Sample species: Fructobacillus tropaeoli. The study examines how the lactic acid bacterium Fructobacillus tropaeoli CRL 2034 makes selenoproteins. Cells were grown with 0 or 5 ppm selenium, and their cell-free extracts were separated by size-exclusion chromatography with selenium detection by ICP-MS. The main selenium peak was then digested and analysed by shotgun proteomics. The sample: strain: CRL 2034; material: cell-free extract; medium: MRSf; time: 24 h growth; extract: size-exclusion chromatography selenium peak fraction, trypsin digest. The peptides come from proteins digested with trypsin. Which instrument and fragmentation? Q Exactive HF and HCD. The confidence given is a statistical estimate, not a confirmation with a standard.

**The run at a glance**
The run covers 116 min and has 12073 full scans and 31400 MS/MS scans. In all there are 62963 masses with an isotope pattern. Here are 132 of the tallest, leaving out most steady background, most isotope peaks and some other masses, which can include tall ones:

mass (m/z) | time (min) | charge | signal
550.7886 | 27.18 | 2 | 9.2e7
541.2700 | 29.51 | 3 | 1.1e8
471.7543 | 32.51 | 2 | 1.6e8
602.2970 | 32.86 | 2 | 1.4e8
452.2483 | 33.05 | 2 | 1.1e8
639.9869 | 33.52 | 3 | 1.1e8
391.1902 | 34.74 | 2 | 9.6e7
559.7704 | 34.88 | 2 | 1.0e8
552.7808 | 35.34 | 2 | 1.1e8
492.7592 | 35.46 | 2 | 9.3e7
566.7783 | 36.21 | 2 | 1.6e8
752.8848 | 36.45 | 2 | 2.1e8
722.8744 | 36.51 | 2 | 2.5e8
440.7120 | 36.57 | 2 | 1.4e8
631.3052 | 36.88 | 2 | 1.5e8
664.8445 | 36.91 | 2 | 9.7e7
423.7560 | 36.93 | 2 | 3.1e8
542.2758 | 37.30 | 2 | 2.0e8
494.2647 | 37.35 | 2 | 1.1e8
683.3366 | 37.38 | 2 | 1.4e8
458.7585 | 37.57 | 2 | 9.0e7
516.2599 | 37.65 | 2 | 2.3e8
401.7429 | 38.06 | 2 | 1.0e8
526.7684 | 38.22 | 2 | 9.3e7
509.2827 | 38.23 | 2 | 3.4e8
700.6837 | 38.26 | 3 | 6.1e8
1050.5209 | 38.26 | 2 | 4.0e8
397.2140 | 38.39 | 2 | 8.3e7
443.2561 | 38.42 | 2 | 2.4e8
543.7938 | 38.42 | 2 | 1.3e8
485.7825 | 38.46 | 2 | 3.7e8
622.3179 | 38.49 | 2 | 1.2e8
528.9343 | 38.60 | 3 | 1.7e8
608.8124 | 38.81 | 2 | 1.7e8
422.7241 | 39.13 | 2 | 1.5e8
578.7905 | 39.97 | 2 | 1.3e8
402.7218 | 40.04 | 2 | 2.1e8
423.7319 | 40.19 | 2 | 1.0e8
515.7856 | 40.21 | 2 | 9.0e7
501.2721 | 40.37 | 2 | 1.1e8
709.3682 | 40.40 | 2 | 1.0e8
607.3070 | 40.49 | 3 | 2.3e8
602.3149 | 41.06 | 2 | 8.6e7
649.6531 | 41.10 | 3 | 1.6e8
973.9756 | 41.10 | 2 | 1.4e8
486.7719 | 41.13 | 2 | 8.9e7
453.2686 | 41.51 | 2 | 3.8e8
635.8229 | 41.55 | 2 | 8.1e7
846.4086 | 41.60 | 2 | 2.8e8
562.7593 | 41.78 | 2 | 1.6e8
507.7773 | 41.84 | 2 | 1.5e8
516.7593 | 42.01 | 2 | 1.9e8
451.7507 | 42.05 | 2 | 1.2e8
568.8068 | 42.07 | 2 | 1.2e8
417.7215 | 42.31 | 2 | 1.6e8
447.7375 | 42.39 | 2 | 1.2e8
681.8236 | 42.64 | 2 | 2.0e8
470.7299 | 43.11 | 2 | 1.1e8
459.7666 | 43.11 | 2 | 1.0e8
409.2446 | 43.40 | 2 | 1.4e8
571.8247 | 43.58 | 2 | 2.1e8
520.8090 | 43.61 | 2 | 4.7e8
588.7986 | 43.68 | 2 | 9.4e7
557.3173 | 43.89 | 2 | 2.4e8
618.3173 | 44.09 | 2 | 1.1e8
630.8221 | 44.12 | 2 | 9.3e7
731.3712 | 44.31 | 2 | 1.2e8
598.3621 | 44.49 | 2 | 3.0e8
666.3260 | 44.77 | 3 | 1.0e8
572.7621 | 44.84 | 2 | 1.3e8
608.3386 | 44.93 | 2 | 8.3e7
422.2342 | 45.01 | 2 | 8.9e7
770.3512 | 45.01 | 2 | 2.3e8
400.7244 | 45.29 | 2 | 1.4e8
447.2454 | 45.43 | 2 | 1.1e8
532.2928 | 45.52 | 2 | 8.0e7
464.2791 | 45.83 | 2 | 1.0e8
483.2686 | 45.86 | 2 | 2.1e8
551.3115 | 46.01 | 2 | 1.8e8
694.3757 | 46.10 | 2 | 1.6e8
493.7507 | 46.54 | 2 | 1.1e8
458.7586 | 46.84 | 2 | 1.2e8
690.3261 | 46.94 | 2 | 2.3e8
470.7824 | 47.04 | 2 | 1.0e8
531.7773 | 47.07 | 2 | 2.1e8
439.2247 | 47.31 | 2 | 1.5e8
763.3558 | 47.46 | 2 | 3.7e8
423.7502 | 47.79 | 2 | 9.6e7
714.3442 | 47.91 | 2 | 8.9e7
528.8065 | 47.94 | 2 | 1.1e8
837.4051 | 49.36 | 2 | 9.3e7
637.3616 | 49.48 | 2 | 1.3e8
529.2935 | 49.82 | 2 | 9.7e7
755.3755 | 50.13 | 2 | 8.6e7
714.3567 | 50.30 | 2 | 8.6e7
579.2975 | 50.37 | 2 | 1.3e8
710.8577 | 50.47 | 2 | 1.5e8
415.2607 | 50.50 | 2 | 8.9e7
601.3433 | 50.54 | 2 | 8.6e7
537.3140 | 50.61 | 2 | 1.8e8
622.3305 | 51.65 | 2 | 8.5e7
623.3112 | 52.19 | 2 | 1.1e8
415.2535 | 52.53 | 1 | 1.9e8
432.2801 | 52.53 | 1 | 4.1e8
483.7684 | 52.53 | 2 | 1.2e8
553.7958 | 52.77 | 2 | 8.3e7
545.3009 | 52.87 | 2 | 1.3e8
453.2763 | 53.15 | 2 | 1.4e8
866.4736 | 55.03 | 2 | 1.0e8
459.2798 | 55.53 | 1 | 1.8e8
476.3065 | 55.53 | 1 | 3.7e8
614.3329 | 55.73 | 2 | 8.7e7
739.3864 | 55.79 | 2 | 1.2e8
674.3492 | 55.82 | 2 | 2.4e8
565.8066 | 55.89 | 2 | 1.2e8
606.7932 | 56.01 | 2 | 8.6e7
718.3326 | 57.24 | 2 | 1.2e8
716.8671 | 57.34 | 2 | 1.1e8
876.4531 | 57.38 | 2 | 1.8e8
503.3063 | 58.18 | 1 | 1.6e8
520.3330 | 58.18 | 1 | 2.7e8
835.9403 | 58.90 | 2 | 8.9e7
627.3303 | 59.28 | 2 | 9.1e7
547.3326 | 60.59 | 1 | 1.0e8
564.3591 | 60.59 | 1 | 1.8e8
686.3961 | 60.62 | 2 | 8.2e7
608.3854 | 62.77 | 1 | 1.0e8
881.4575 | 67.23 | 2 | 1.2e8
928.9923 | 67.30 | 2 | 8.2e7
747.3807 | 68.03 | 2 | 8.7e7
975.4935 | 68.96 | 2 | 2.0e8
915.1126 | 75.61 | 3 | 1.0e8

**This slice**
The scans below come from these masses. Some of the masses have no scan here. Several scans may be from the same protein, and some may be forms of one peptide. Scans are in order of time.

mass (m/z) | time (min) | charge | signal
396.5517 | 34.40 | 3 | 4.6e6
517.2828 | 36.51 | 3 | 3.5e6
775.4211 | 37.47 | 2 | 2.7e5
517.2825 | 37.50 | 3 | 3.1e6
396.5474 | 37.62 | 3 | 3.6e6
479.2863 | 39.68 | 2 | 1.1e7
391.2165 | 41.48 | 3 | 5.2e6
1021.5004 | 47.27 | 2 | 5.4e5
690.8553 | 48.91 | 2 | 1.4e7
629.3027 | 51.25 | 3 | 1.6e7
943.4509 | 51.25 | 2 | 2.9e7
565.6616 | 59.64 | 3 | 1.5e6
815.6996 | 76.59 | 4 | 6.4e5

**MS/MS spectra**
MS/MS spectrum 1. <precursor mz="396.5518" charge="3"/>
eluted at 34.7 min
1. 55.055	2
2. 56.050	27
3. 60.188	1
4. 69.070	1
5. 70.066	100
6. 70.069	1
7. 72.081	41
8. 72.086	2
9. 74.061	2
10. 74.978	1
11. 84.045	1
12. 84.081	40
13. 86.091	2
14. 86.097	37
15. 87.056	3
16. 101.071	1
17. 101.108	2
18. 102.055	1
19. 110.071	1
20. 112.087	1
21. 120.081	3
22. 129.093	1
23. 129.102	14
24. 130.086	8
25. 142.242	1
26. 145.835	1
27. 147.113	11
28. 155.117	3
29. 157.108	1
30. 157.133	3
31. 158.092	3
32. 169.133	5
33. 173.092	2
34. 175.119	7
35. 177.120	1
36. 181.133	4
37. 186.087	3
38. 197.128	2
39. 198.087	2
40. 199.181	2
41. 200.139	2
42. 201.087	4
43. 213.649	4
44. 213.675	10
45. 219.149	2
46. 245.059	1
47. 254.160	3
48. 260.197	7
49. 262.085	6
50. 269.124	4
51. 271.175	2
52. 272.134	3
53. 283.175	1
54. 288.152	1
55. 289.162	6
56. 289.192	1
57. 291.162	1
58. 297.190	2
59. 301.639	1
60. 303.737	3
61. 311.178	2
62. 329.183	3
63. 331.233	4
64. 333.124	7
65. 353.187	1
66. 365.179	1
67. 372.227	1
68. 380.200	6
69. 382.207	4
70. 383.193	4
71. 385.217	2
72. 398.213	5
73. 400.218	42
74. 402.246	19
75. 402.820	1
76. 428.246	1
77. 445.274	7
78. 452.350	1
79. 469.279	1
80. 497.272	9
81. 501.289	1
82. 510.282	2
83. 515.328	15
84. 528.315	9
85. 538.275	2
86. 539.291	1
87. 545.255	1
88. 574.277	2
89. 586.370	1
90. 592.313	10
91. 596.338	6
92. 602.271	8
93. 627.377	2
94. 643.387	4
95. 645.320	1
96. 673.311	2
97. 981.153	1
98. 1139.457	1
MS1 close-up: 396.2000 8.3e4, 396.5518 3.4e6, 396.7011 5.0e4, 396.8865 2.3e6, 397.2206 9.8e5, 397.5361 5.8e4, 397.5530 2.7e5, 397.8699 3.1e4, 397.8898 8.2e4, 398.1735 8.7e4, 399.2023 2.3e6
Best hit: RPGSM[Oxidation]GAIINR [fairly high]
From: Large ribosomal subunit protein uL3 (rplC, A0A3F3H460)
Interpreted peaks:
175.12 y1
289.16 y2
402.25 y3
515.33 y4
586.37 y5
643.39 y6
254.16 b2
311.18 b3
398.21 b4
545.26 b5
602.27 b6
301.64 b6++
673.31 b7
157.11 y1-H2O
158.09 y1-NH3
272.13 y2-NH3
385.22 y3-NH3
380.20 b4-H2O
538.28 b6-CH4SO
574.28 a6
70.07 imm P
86.10 imm L/I
87.06 imm N
112.09 imm R-NH3

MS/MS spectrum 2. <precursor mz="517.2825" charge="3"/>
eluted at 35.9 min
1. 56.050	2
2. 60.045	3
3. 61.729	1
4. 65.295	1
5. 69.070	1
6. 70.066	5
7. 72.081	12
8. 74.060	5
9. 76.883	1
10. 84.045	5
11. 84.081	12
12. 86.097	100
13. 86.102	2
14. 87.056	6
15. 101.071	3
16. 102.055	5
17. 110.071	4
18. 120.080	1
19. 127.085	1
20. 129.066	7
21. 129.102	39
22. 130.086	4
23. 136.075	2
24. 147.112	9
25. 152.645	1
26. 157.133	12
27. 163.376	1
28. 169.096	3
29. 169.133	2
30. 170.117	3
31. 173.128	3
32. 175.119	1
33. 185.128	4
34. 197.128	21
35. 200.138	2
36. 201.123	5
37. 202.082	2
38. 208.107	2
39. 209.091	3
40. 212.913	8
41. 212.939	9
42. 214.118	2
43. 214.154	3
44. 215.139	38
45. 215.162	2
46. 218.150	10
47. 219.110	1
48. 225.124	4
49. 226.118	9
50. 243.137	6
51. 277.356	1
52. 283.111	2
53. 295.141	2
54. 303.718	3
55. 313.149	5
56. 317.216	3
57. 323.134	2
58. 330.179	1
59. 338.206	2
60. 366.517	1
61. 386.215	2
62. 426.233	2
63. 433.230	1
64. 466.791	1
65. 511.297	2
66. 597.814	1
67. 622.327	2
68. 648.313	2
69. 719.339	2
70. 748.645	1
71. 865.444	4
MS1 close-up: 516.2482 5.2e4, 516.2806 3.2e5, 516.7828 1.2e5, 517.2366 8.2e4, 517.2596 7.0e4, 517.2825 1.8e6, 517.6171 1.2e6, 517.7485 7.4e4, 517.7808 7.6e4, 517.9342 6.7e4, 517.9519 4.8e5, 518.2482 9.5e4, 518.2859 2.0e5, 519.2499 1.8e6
Best hit: EILSNKPEQGHVAK [high]
From: Large ribosomal subunit protein uL3 (rplC, A0A3F3H460)
Interpreted peaks:
147.11 y1
74.06 y1++
218.15 y2
317.22 y3
511.30 y5
865.44 y8
433.23 y8++
597.81 y11++
243.14 b2
129.10 y1-H2O
130.09 y1-NH3
200.14 y2-H2O
201.12 y2-NH3
622.33 y6-NH3
225.12 b2-H2O
338.21 b3-H2O
102.06 a1
215.14 a2
202.08 int SN
330.18 int SNK
648.31 int PEQGHV
60.05 imm S
70.07 imm P
72.08 imm V
84.05 imm E-H2O
84.08 imm K-NH3
86.10 imm L/I
87.06 imm N
101.07 imm Q
110.07 imm H

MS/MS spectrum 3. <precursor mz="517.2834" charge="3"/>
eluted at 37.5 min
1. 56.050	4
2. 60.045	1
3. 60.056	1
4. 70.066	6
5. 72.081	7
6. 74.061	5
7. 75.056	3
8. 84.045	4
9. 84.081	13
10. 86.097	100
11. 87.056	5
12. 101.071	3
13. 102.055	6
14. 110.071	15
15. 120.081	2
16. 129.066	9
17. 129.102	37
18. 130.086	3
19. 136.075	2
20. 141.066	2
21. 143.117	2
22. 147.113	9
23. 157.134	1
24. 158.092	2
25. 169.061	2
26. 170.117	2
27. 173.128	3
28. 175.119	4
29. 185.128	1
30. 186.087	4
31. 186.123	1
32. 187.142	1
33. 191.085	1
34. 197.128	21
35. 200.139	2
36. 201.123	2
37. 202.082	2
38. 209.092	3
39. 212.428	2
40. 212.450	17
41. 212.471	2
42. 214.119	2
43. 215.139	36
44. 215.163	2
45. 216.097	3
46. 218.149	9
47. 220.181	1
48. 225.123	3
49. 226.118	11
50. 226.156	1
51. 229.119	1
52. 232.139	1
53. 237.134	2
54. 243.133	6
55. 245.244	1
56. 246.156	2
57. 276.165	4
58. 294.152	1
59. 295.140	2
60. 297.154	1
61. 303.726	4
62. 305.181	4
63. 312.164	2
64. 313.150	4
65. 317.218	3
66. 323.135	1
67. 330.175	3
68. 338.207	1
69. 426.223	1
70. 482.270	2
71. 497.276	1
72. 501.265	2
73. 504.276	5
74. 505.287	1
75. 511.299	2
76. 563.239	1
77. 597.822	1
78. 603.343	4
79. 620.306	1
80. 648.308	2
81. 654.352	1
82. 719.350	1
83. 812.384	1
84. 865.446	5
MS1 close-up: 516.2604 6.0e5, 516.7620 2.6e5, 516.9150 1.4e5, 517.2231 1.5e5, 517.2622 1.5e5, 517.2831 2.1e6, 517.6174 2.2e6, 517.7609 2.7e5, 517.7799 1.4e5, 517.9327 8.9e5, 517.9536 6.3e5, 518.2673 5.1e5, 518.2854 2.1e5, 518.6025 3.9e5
Same precursor as scan 2, but 2 min later. Shared peaks include that scan's b2, y1, y1++, y2, y3, y5 and y8.
Best hit: EILSNKPEQGHVAK [high]
From: Large ribosomal subunit protein uL3 (rplC, A0A3F3H460)
Interpreted peaks:
147.11 y1
74.06 y1++
218.15 y2
317.22 y3
511.30 y5
865.45 y8
497.28 y9++
654.35 y12++
243.13 b2
129.10 y1-H2O
130.09 y1-NH3
200.14 y2-H2O
201.12 y2-NH3
225.12 b2-H2O
338.21 b3-H2O
102.06 a1
215.14 a2
158.09 int QG-CO
186.09 int QG
202.08 int SN
226.16 int KP
237.13 int HV
312.16 int SNK-H2O
330.18 int SNK
648.31 int PEQGHV
60.05 imm S
70.07 imm P
72.08 imm V
84.05 imm E-H2O
84.08 imm K-NH3
86.10 imm L/I
87.06 imm N
101.07 imm Q
110.07 imm H

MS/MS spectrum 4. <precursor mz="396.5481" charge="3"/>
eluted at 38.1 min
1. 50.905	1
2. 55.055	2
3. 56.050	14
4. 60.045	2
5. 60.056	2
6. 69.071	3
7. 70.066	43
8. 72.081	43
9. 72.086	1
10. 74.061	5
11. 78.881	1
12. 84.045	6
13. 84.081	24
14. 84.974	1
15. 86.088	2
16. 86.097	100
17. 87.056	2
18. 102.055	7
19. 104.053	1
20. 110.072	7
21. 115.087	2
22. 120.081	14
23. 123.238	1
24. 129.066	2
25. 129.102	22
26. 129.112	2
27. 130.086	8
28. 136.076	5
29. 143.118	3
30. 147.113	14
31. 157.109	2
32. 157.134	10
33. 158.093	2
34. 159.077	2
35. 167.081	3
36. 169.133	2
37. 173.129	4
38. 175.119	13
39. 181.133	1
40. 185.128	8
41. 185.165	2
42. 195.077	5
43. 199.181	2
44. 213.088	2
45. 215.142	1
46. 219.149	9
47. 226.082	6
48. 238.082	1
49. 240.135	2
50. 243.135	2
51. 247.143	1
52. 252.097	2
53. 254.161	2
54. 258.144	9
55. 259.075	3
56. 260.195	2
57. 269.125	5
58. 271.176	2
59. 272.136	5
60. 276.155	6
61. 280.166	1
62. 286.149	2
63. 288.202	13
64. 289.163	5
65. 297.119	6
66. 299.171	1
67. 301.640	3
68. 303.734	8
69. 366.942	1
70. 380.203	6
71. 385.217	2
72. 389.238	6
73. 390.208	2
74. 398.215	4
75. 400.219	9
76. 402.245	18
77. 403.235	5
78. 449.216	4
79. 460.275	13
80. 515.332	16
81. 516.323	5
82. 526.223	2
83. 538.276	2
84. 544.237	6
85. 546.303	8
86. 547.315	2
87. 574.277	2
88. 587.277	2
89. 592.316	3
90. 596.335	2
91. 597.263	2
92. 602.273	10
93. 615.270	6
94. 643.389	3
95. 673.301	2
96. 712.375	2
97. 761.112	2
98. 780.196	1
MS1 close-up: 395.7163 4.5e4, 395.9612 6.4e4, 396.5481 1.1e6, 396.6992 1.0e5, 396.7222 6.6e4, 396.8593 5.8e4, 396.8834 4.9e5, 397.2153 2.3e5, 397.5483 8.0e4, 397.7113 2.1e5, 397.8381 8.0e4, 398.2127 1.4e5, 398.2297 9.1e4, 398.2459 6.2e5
The same precursor as scan 1, but 3 min later. Recurring here: scan 1's b6, b6++, b7, y1, y2, y3, y4 and y6.
Best hit: RPGSM[Oxidation]GAIINR [high]
From: Large ribosomal subunit protein uL3 (rplC, A0A3F3H460)
Interpreted peaks:
175.12 y1
289.16 y2
402.25 y3
515.33 y4
643.39 y6
254.16 b2
398.22 b4
602.27 b6
301.64 b6++
673.30 b7
157.11 y1-H2O
158.09 y1-NH3
272.14 y2-NH3
385.22 y3-NH3
380.20 b4-H2O
538.28 b6-CH4SO
129.11 a1
574.28 a6
60.05 imm S
70.07 imm P
86.10 imm L/I
87.06 imm N
104.05 imm M

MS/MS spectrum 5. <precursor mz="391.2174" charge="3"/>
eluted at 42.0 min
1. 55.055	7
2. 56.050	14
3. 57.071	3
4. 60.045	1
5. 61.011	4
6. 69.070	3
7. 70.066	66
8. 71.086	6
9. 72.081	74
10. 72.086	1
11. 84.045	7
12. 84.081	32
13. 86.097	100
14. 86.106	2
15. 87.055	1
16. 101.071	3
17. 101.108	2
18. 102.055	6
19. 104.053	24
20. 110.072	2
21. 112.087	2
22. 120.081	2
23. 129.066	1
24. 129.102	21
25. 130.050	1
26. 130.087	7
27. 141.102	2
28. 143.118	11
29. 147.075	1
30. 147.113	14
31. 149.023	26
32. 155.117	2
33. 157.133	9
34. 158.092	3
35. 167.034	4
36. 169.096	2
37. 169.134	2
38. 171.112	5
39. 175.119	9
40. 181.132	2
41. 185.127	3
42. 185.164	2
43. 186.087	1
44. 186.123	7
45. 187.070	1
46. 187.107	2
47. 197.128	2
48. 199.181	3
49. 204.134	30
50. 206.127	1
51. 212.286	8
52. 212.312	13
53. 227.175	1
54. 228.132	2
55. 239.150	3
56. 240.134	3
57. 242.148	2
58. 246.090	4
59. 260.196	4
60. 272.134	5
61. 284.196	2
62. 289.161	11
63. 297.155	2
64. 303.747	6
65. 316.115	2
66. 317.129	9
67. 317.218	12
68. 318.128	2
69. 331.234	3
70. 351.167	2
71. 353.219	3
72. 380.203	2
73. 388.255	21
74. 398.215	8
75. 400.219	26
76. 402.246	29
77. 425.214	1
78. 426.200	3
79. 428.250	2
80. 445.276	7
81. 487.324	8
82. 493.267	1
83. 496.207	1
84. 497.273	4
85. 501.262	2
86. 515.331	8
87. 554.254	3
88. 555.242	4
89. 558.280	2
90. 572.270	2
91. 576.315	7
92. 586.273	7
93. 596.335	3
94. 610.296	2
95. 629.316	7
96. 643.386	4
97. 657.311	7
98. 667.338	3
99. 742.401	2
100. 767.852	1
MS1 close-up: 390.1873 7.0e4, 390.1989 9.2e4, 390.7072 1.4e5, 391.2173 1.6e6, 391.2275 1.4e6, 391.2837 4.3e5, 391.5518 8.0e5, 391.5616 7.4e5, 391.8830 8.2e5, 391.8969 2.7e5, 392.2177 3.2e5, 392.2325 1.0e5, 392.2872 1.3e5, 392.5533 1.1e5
Compared with scan 4, the neutral mass is about 15.99 Da lighter. Shared peaks include scan 4's b4, y1, y2, y3, y4 and y6. Shifted by that mass: that scan's b6 to 586.27, b7 to 657.31.
Best hit: RPGSMGAIINR [high]
From: Large ribosomal subunit protein uL3 (rplC, A0A3F3H460)
Interpreted peaks:
175.12 y1
289.16 y2
402.25 y3
515.33 y4
643.39 y6
398.22 b4
586.27 b6
657.31 b7
158.09 y1-NH3
272.13 y2-NH3
380.20 b4-H2O
558.28 a6
629.32 a7
242.15 int GAI
60.05 imm S
70.07 imm P
86.10 imm L/I
87.06 imm N
104.05 imm M
112.09 imm R-NH3
Another precursor seems to contribute: KAEAPVMNALK (3+), giving y1 147.11, y2 260.20, y3 331.23, b4 400.22, y4 445.28, b5 497.27, y5 576.32, b6 596.34

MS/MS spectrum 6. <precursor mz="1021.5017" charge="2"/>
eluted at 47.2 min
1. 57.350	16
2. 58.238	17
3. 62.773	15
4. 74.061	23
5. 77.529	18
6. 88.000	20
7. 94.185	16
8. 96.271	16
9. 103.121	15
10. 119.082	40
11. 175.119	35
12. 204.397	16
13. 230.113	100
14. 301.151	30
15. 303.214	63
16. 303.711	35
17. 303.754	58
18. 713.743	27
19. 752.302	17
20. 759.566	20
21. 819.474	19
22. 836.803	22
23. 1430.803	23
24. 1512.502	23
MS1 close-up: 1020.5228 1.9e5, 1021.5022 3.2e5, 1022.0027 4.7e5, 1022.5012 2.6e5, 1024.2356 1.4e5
Best hit: TQATDGYNALQLGYQDKR [low]
From: Large ribosomal subunit protein uL3 (rplC, A0A3F3H460), if the peptide is right
Interpreted peaks:
175.12 y1
303.21 y2
230.11 b2
301.15 b3
74.06 a1

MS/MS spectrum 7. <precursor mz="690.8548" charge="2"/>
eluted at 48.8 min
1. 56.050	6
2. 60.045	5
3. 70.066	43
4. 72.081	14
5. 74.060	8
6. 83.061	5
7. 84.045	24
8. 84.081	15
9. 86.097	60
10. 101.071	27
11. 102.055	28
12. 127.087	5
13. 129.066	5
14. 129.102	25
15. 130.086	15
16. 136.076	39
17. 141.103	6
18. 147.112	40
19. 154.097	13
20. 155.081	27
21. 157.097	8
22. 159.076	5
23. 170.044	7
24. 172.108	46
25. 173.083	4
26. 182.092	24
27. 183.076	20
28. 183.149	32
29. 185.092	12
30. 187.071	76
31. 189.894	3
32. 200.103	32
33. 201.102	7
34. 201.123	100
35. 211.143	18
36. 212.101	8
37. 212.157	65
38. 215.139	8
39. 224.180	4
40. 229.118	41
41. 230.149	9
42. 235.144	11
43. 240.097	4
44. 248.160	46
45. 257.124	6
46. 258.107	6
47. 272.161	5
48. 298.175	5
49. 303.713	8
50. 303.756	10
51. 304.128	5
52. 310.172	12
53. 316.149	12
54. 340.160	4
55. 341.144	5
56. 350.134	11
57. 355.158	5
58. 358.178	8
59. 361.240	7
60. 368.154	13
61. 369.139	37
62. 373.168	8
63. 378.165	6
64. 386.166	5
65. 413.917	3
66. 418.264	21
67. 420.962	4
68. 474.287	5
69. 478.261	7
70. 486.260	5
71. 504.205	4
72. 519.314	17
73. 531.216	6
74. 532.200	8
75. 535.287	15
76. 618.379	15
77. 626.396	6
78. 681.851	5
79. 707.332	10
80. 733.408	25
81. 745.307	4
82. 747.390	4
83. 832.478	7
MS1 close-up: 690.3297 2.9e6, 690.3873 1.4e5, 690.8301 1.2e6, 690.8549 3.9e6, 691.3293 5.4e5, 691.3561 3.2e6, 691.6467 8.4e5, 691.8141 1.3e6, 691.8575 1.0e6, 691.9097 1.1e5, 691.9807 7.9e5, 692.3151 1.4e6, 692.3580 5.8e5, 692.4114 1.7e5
Best hit: QAGEYVDVTGITK [high]
From: Large ribosomal subunit protein uL3 (rplC, A0A3F3H460)
Interpreted peaks:
147.11 y1
248.16 y2
361.24 y3
418.26 y4
519.31 y5
618.38 y6
733.41 y7
832.48 y8
200.10 b2
257.12 b3
386.17 b4
129.10 y1-H2O
130.09 y1-NH3
230.15 y2-H2O
182.09 b2-H2O
183.08 b2-NH3
240.10 b3-NH3
368.15 b4-H2O
369.14 b4-NH3
531.22 b5-H2O
532.20 b5-NH3
745.31 b7-H2O
101.07 a1
172.11 a2
681.85 precursor-H2O++
129.07 int AG
159.08 int TG
187.07 int GE
201.12 int VT
215.14 int IT
258.11 int AGE
272.16 int TGI
316.15 int DVT
350.13 int GEY
373.17 int DVTG
378.17 int YVD
72.08 imm V
74.06 imm T
84.05 imm E-H2O
84.08 imm K-NH3
86.10 imm L/I
102.06 imm E
136.08 imm Y

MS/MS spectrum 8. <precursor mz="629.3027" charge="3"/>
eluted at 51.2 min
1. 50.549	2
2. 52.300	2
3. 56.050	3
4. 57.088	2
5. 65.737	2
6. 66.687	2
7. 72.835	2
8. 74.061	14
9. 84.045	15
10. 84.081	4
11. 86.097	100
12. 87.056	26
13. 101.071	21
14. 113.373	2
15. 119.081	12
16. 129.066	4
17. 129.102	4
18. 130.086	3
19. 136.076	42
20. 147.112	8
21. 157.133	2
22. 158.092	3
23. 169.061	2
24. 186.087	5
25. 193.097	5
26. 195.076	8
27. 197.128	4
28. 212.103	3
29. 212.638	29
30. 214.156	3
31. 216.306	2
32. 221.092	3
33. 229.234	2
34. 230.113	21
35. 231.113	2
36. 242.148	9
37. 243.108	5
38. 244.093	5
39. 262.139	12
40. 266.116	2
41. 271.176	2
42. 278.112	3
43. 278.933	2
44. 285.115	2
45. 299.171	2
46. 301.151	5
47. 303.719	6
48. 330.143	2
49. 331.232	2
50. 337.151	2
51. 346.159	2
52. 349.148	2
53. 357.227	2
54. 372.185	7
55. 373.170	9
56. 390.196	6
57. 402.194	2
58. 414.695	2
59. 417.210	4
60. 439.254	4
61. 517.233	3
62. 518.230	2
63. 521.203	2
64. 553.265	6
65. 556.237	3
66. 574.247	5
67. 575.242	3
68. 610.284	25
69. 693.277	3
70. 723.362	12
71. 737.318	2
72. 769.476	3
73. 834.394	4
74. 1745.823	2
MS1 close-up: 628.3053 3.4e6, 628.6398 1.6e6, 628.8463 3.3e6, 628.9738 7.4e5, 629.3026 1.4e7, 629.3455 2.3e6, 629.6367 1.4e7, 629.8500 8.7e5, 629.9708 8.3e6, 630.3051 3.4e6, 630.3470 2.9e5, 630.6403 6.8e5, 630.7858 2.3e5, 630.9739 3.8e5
Best hit: TQATDGYNALQLGYQDK [high]
From: Large ribosomal subunit protein uL3 (rplC, A0A3F3H460)
Interpreted peaks:
147.11 y1
74.06 y1++
262.14 y2
390.20 y3
553.27 y4
610.28 y5
723.36 y6
230.11 b2
301.15 b3
402.19 b4
517.23 b5
574.25 b6
737.32 b7
129.10 y1-H2O
130.09 y1-NH3
372.19 y3-H2O
373.17 y3-NH3
834.39 y7-NH3
417.21 y7-H2O++
212.10 b2-H2O
556.24 b6-H2O
158.09 int NA-CO
186.09 int NA
193.10 int GY-CO
214.16 int LQ-CO
221.09 int GY
242.15 int LQ
244.09 int QD
278.11 int YN
299.17 int NAL
349.15 int YNA
84.05 imm Q-NH3
84.08 imm K-NH3
86.10 imm L/I
87.06 imm N
101.07 imm Q
136.08 imm Y

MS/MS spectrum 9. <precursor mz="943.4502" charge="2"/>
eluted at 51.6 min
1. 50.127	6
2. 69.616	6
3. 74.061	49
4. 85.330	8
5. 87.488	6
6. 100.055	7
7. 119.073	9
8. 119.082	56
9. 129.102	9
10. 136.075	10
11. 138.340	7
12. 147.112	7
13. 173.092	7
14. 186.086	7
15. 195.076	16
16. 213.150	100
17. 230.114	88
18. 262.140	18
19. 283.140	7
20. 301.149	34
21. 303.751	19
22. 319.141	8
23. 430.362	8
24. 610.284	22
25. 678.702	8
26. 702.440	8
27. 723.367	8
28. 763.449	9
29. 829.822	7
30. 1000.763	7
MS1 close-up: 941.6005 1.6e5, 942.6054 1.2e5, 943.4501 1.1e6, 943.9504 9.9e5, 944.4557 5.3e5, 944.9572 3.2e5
Same neutral mass as scan 8, in a different charge state and at about the same time. Shared peaks include scan 8's b2, b3, y1, y2, y5 and y6.
Best hit: TQATDGYNALQLGYQDK [fairly high]
From: Large ribosomal subunit protein uL3 (rplC, A0A3F3H460)
Interpreted peaks:
147.11 y1
262.14 y2
610.28 y5
723.37 y6
230.11 b2
301.15 b3
129.10 y1-H2O
283.14 b3-H2O
74.06 a1
173.09 int AT
186.09 int NA
136.08 imm Y

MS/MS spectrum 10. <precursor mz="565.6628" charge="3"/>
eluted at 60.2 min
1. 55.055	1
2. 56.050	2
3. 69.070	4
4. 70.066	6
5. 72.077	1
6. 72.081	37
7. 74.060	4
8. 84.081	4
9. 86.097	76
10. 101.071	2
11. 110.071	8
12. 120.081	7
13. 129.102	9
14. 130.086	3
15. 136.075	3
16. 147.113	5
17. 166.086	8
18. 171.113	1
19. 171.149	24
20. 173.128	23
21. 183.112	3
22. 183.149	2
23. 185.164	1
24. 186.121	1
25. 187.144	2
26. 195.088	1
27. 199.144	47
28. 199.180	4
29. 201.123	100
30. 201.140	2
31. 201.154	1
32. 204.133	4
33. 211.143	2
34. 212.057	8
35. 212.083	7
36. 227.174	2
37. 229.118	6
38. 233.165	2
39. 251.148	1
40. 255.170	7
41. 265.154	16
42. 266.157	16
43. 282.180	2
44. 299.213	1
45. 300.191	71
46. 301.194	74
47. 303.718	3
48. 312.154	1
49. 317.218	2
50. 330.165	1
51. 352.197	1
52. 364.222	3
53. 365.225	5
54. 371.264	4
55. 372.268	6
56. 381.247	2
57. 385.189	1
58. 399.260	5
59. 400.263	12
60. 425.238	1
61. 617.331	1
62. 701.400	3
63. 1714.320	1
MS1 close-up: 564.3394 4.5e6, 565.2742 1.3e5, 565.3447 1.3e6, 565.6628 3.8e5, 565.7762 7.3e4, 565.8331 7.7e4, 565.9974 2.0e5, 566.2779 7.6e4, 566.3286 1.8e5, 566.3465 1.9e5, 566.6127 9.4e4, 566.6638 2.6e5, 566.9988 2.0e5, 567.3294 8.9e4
Best hit: not identified

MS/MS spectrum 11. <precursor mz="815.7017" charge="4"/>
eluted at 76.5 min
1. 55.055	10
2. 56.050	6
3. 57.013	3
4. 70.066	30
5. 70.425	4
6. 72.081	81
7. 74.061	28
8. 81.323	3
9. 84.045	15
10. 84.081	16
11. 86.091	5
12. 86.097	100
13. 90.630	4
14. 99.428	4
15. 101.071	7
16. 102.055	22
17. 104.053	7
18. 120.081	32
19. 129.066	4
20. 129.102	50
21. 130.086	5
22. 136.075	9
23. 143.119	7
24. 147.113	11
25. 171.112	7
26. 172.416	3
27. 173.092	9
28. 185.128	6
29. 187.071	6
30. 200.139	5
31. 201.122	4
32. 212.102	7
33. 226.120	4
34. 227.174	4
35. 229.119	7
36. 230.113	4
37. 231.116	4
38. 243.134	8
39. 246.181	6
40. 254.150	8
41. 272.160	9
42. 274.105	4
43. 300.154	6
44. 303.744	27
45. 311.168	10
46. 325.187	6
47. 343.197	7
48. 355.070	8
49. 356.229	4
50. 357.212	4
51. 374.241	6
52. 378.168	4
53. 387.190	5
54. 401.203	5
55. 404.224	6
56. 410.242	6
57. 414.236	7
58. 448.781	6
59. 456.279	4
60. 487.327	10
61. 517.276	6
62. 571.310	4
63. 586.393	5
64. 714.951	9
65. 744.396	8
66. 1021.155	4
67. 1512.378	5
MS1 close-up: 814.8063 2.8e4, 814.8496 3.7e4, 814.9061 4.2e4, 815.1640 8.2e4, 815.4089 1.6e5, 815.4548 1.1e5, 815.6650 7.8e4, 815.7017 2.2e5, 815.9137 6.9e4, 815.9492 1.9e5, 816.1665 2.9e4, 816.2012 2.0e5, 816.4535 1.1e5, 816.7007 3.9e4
Best hit: KVGMTQVFTESGELIAVTAVEATPNVVLQVK isolated at M+1 [fairly high]
From: Large ribosomal subunit protein uL3 (rplC, A0A3F3H460)
Interpreted peaks:
147.11 y1
74.06 y1++
246.18 y2
374.24 y3
487.33 y4
586.39 y5
448.78 y8++
744.40 y28++++
517.28 b5
129.10 y1-H2O
130.09 y1-NH3
356.23 y3-H2O
357.21 y3-NH3
143.12 int AV-CO
171.11 int AV
173.09 int TA
185.13 int IA
187.07 int GE
201.12 int VT
212.10 int PN
227.17 int LI
229.12 int VE
230.11 int TQ
243.13 int EL
254.15 int AVT-H2O
272.16 int AVT
274.11 int ESG
300.15 int GEL
343.20 int AVTA
378.17 int FTE
387.19 int SGEL
401.20 int TAVE
410.24 int PNVV
70.07 imm P
72.08 imm V
84.05 imm E-H2O
84.08 imm K-NH3
86.10 imm L/I
101.07 imm Q
102.06 imm E
104.05 imm M
120.08 imm F

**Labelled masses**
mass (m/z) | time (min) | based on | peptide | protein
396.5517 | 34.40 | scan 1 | RPGSM[Oxidation]GAIINR | rplC
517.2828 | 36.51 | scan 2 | EILSNKPEQGHVAK | rplC
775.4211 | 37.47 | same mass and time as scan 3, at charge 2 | EILSNKPEQGHVAK | rplC
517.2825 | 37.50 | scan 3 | EILSNKPEQGHVAK | rplC
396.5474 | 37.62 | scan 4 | RPGSM[Oxidation]GAIINR | rplC
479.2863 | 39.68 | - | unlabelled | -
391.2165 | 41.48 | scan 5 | RPGSMGAIINR | rplC
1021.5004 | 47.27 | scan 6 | TQATDGYNALQLGYQDKR (uncertain) | rplC, if the peptide is right
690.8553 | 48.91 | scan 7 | QAGEYVDVTGITK | rplC
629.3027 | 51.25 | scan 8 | TQATDGYNALQLGYQDK | rplC
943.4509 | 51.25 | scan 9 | TQATDGYNALQLGYQDK | rplC
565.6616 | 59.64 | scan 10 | unlabelled | -
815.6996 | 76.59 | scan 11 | KVGMTQVFTESGELIAVTAVEATPNVVLQVK isolated at M+1 | rplC

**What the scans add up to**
- Scans 1, 2, 3, 4, 5, 7, 8, 9 and 11: 5 peptides of Large ribosomal subunit protein uL3 (rplC, A0A3F3H460). These scans cover residues 9-56, 58-71, 102-114 and 141-151 of its 229 residues. Scan 6 may belong here too.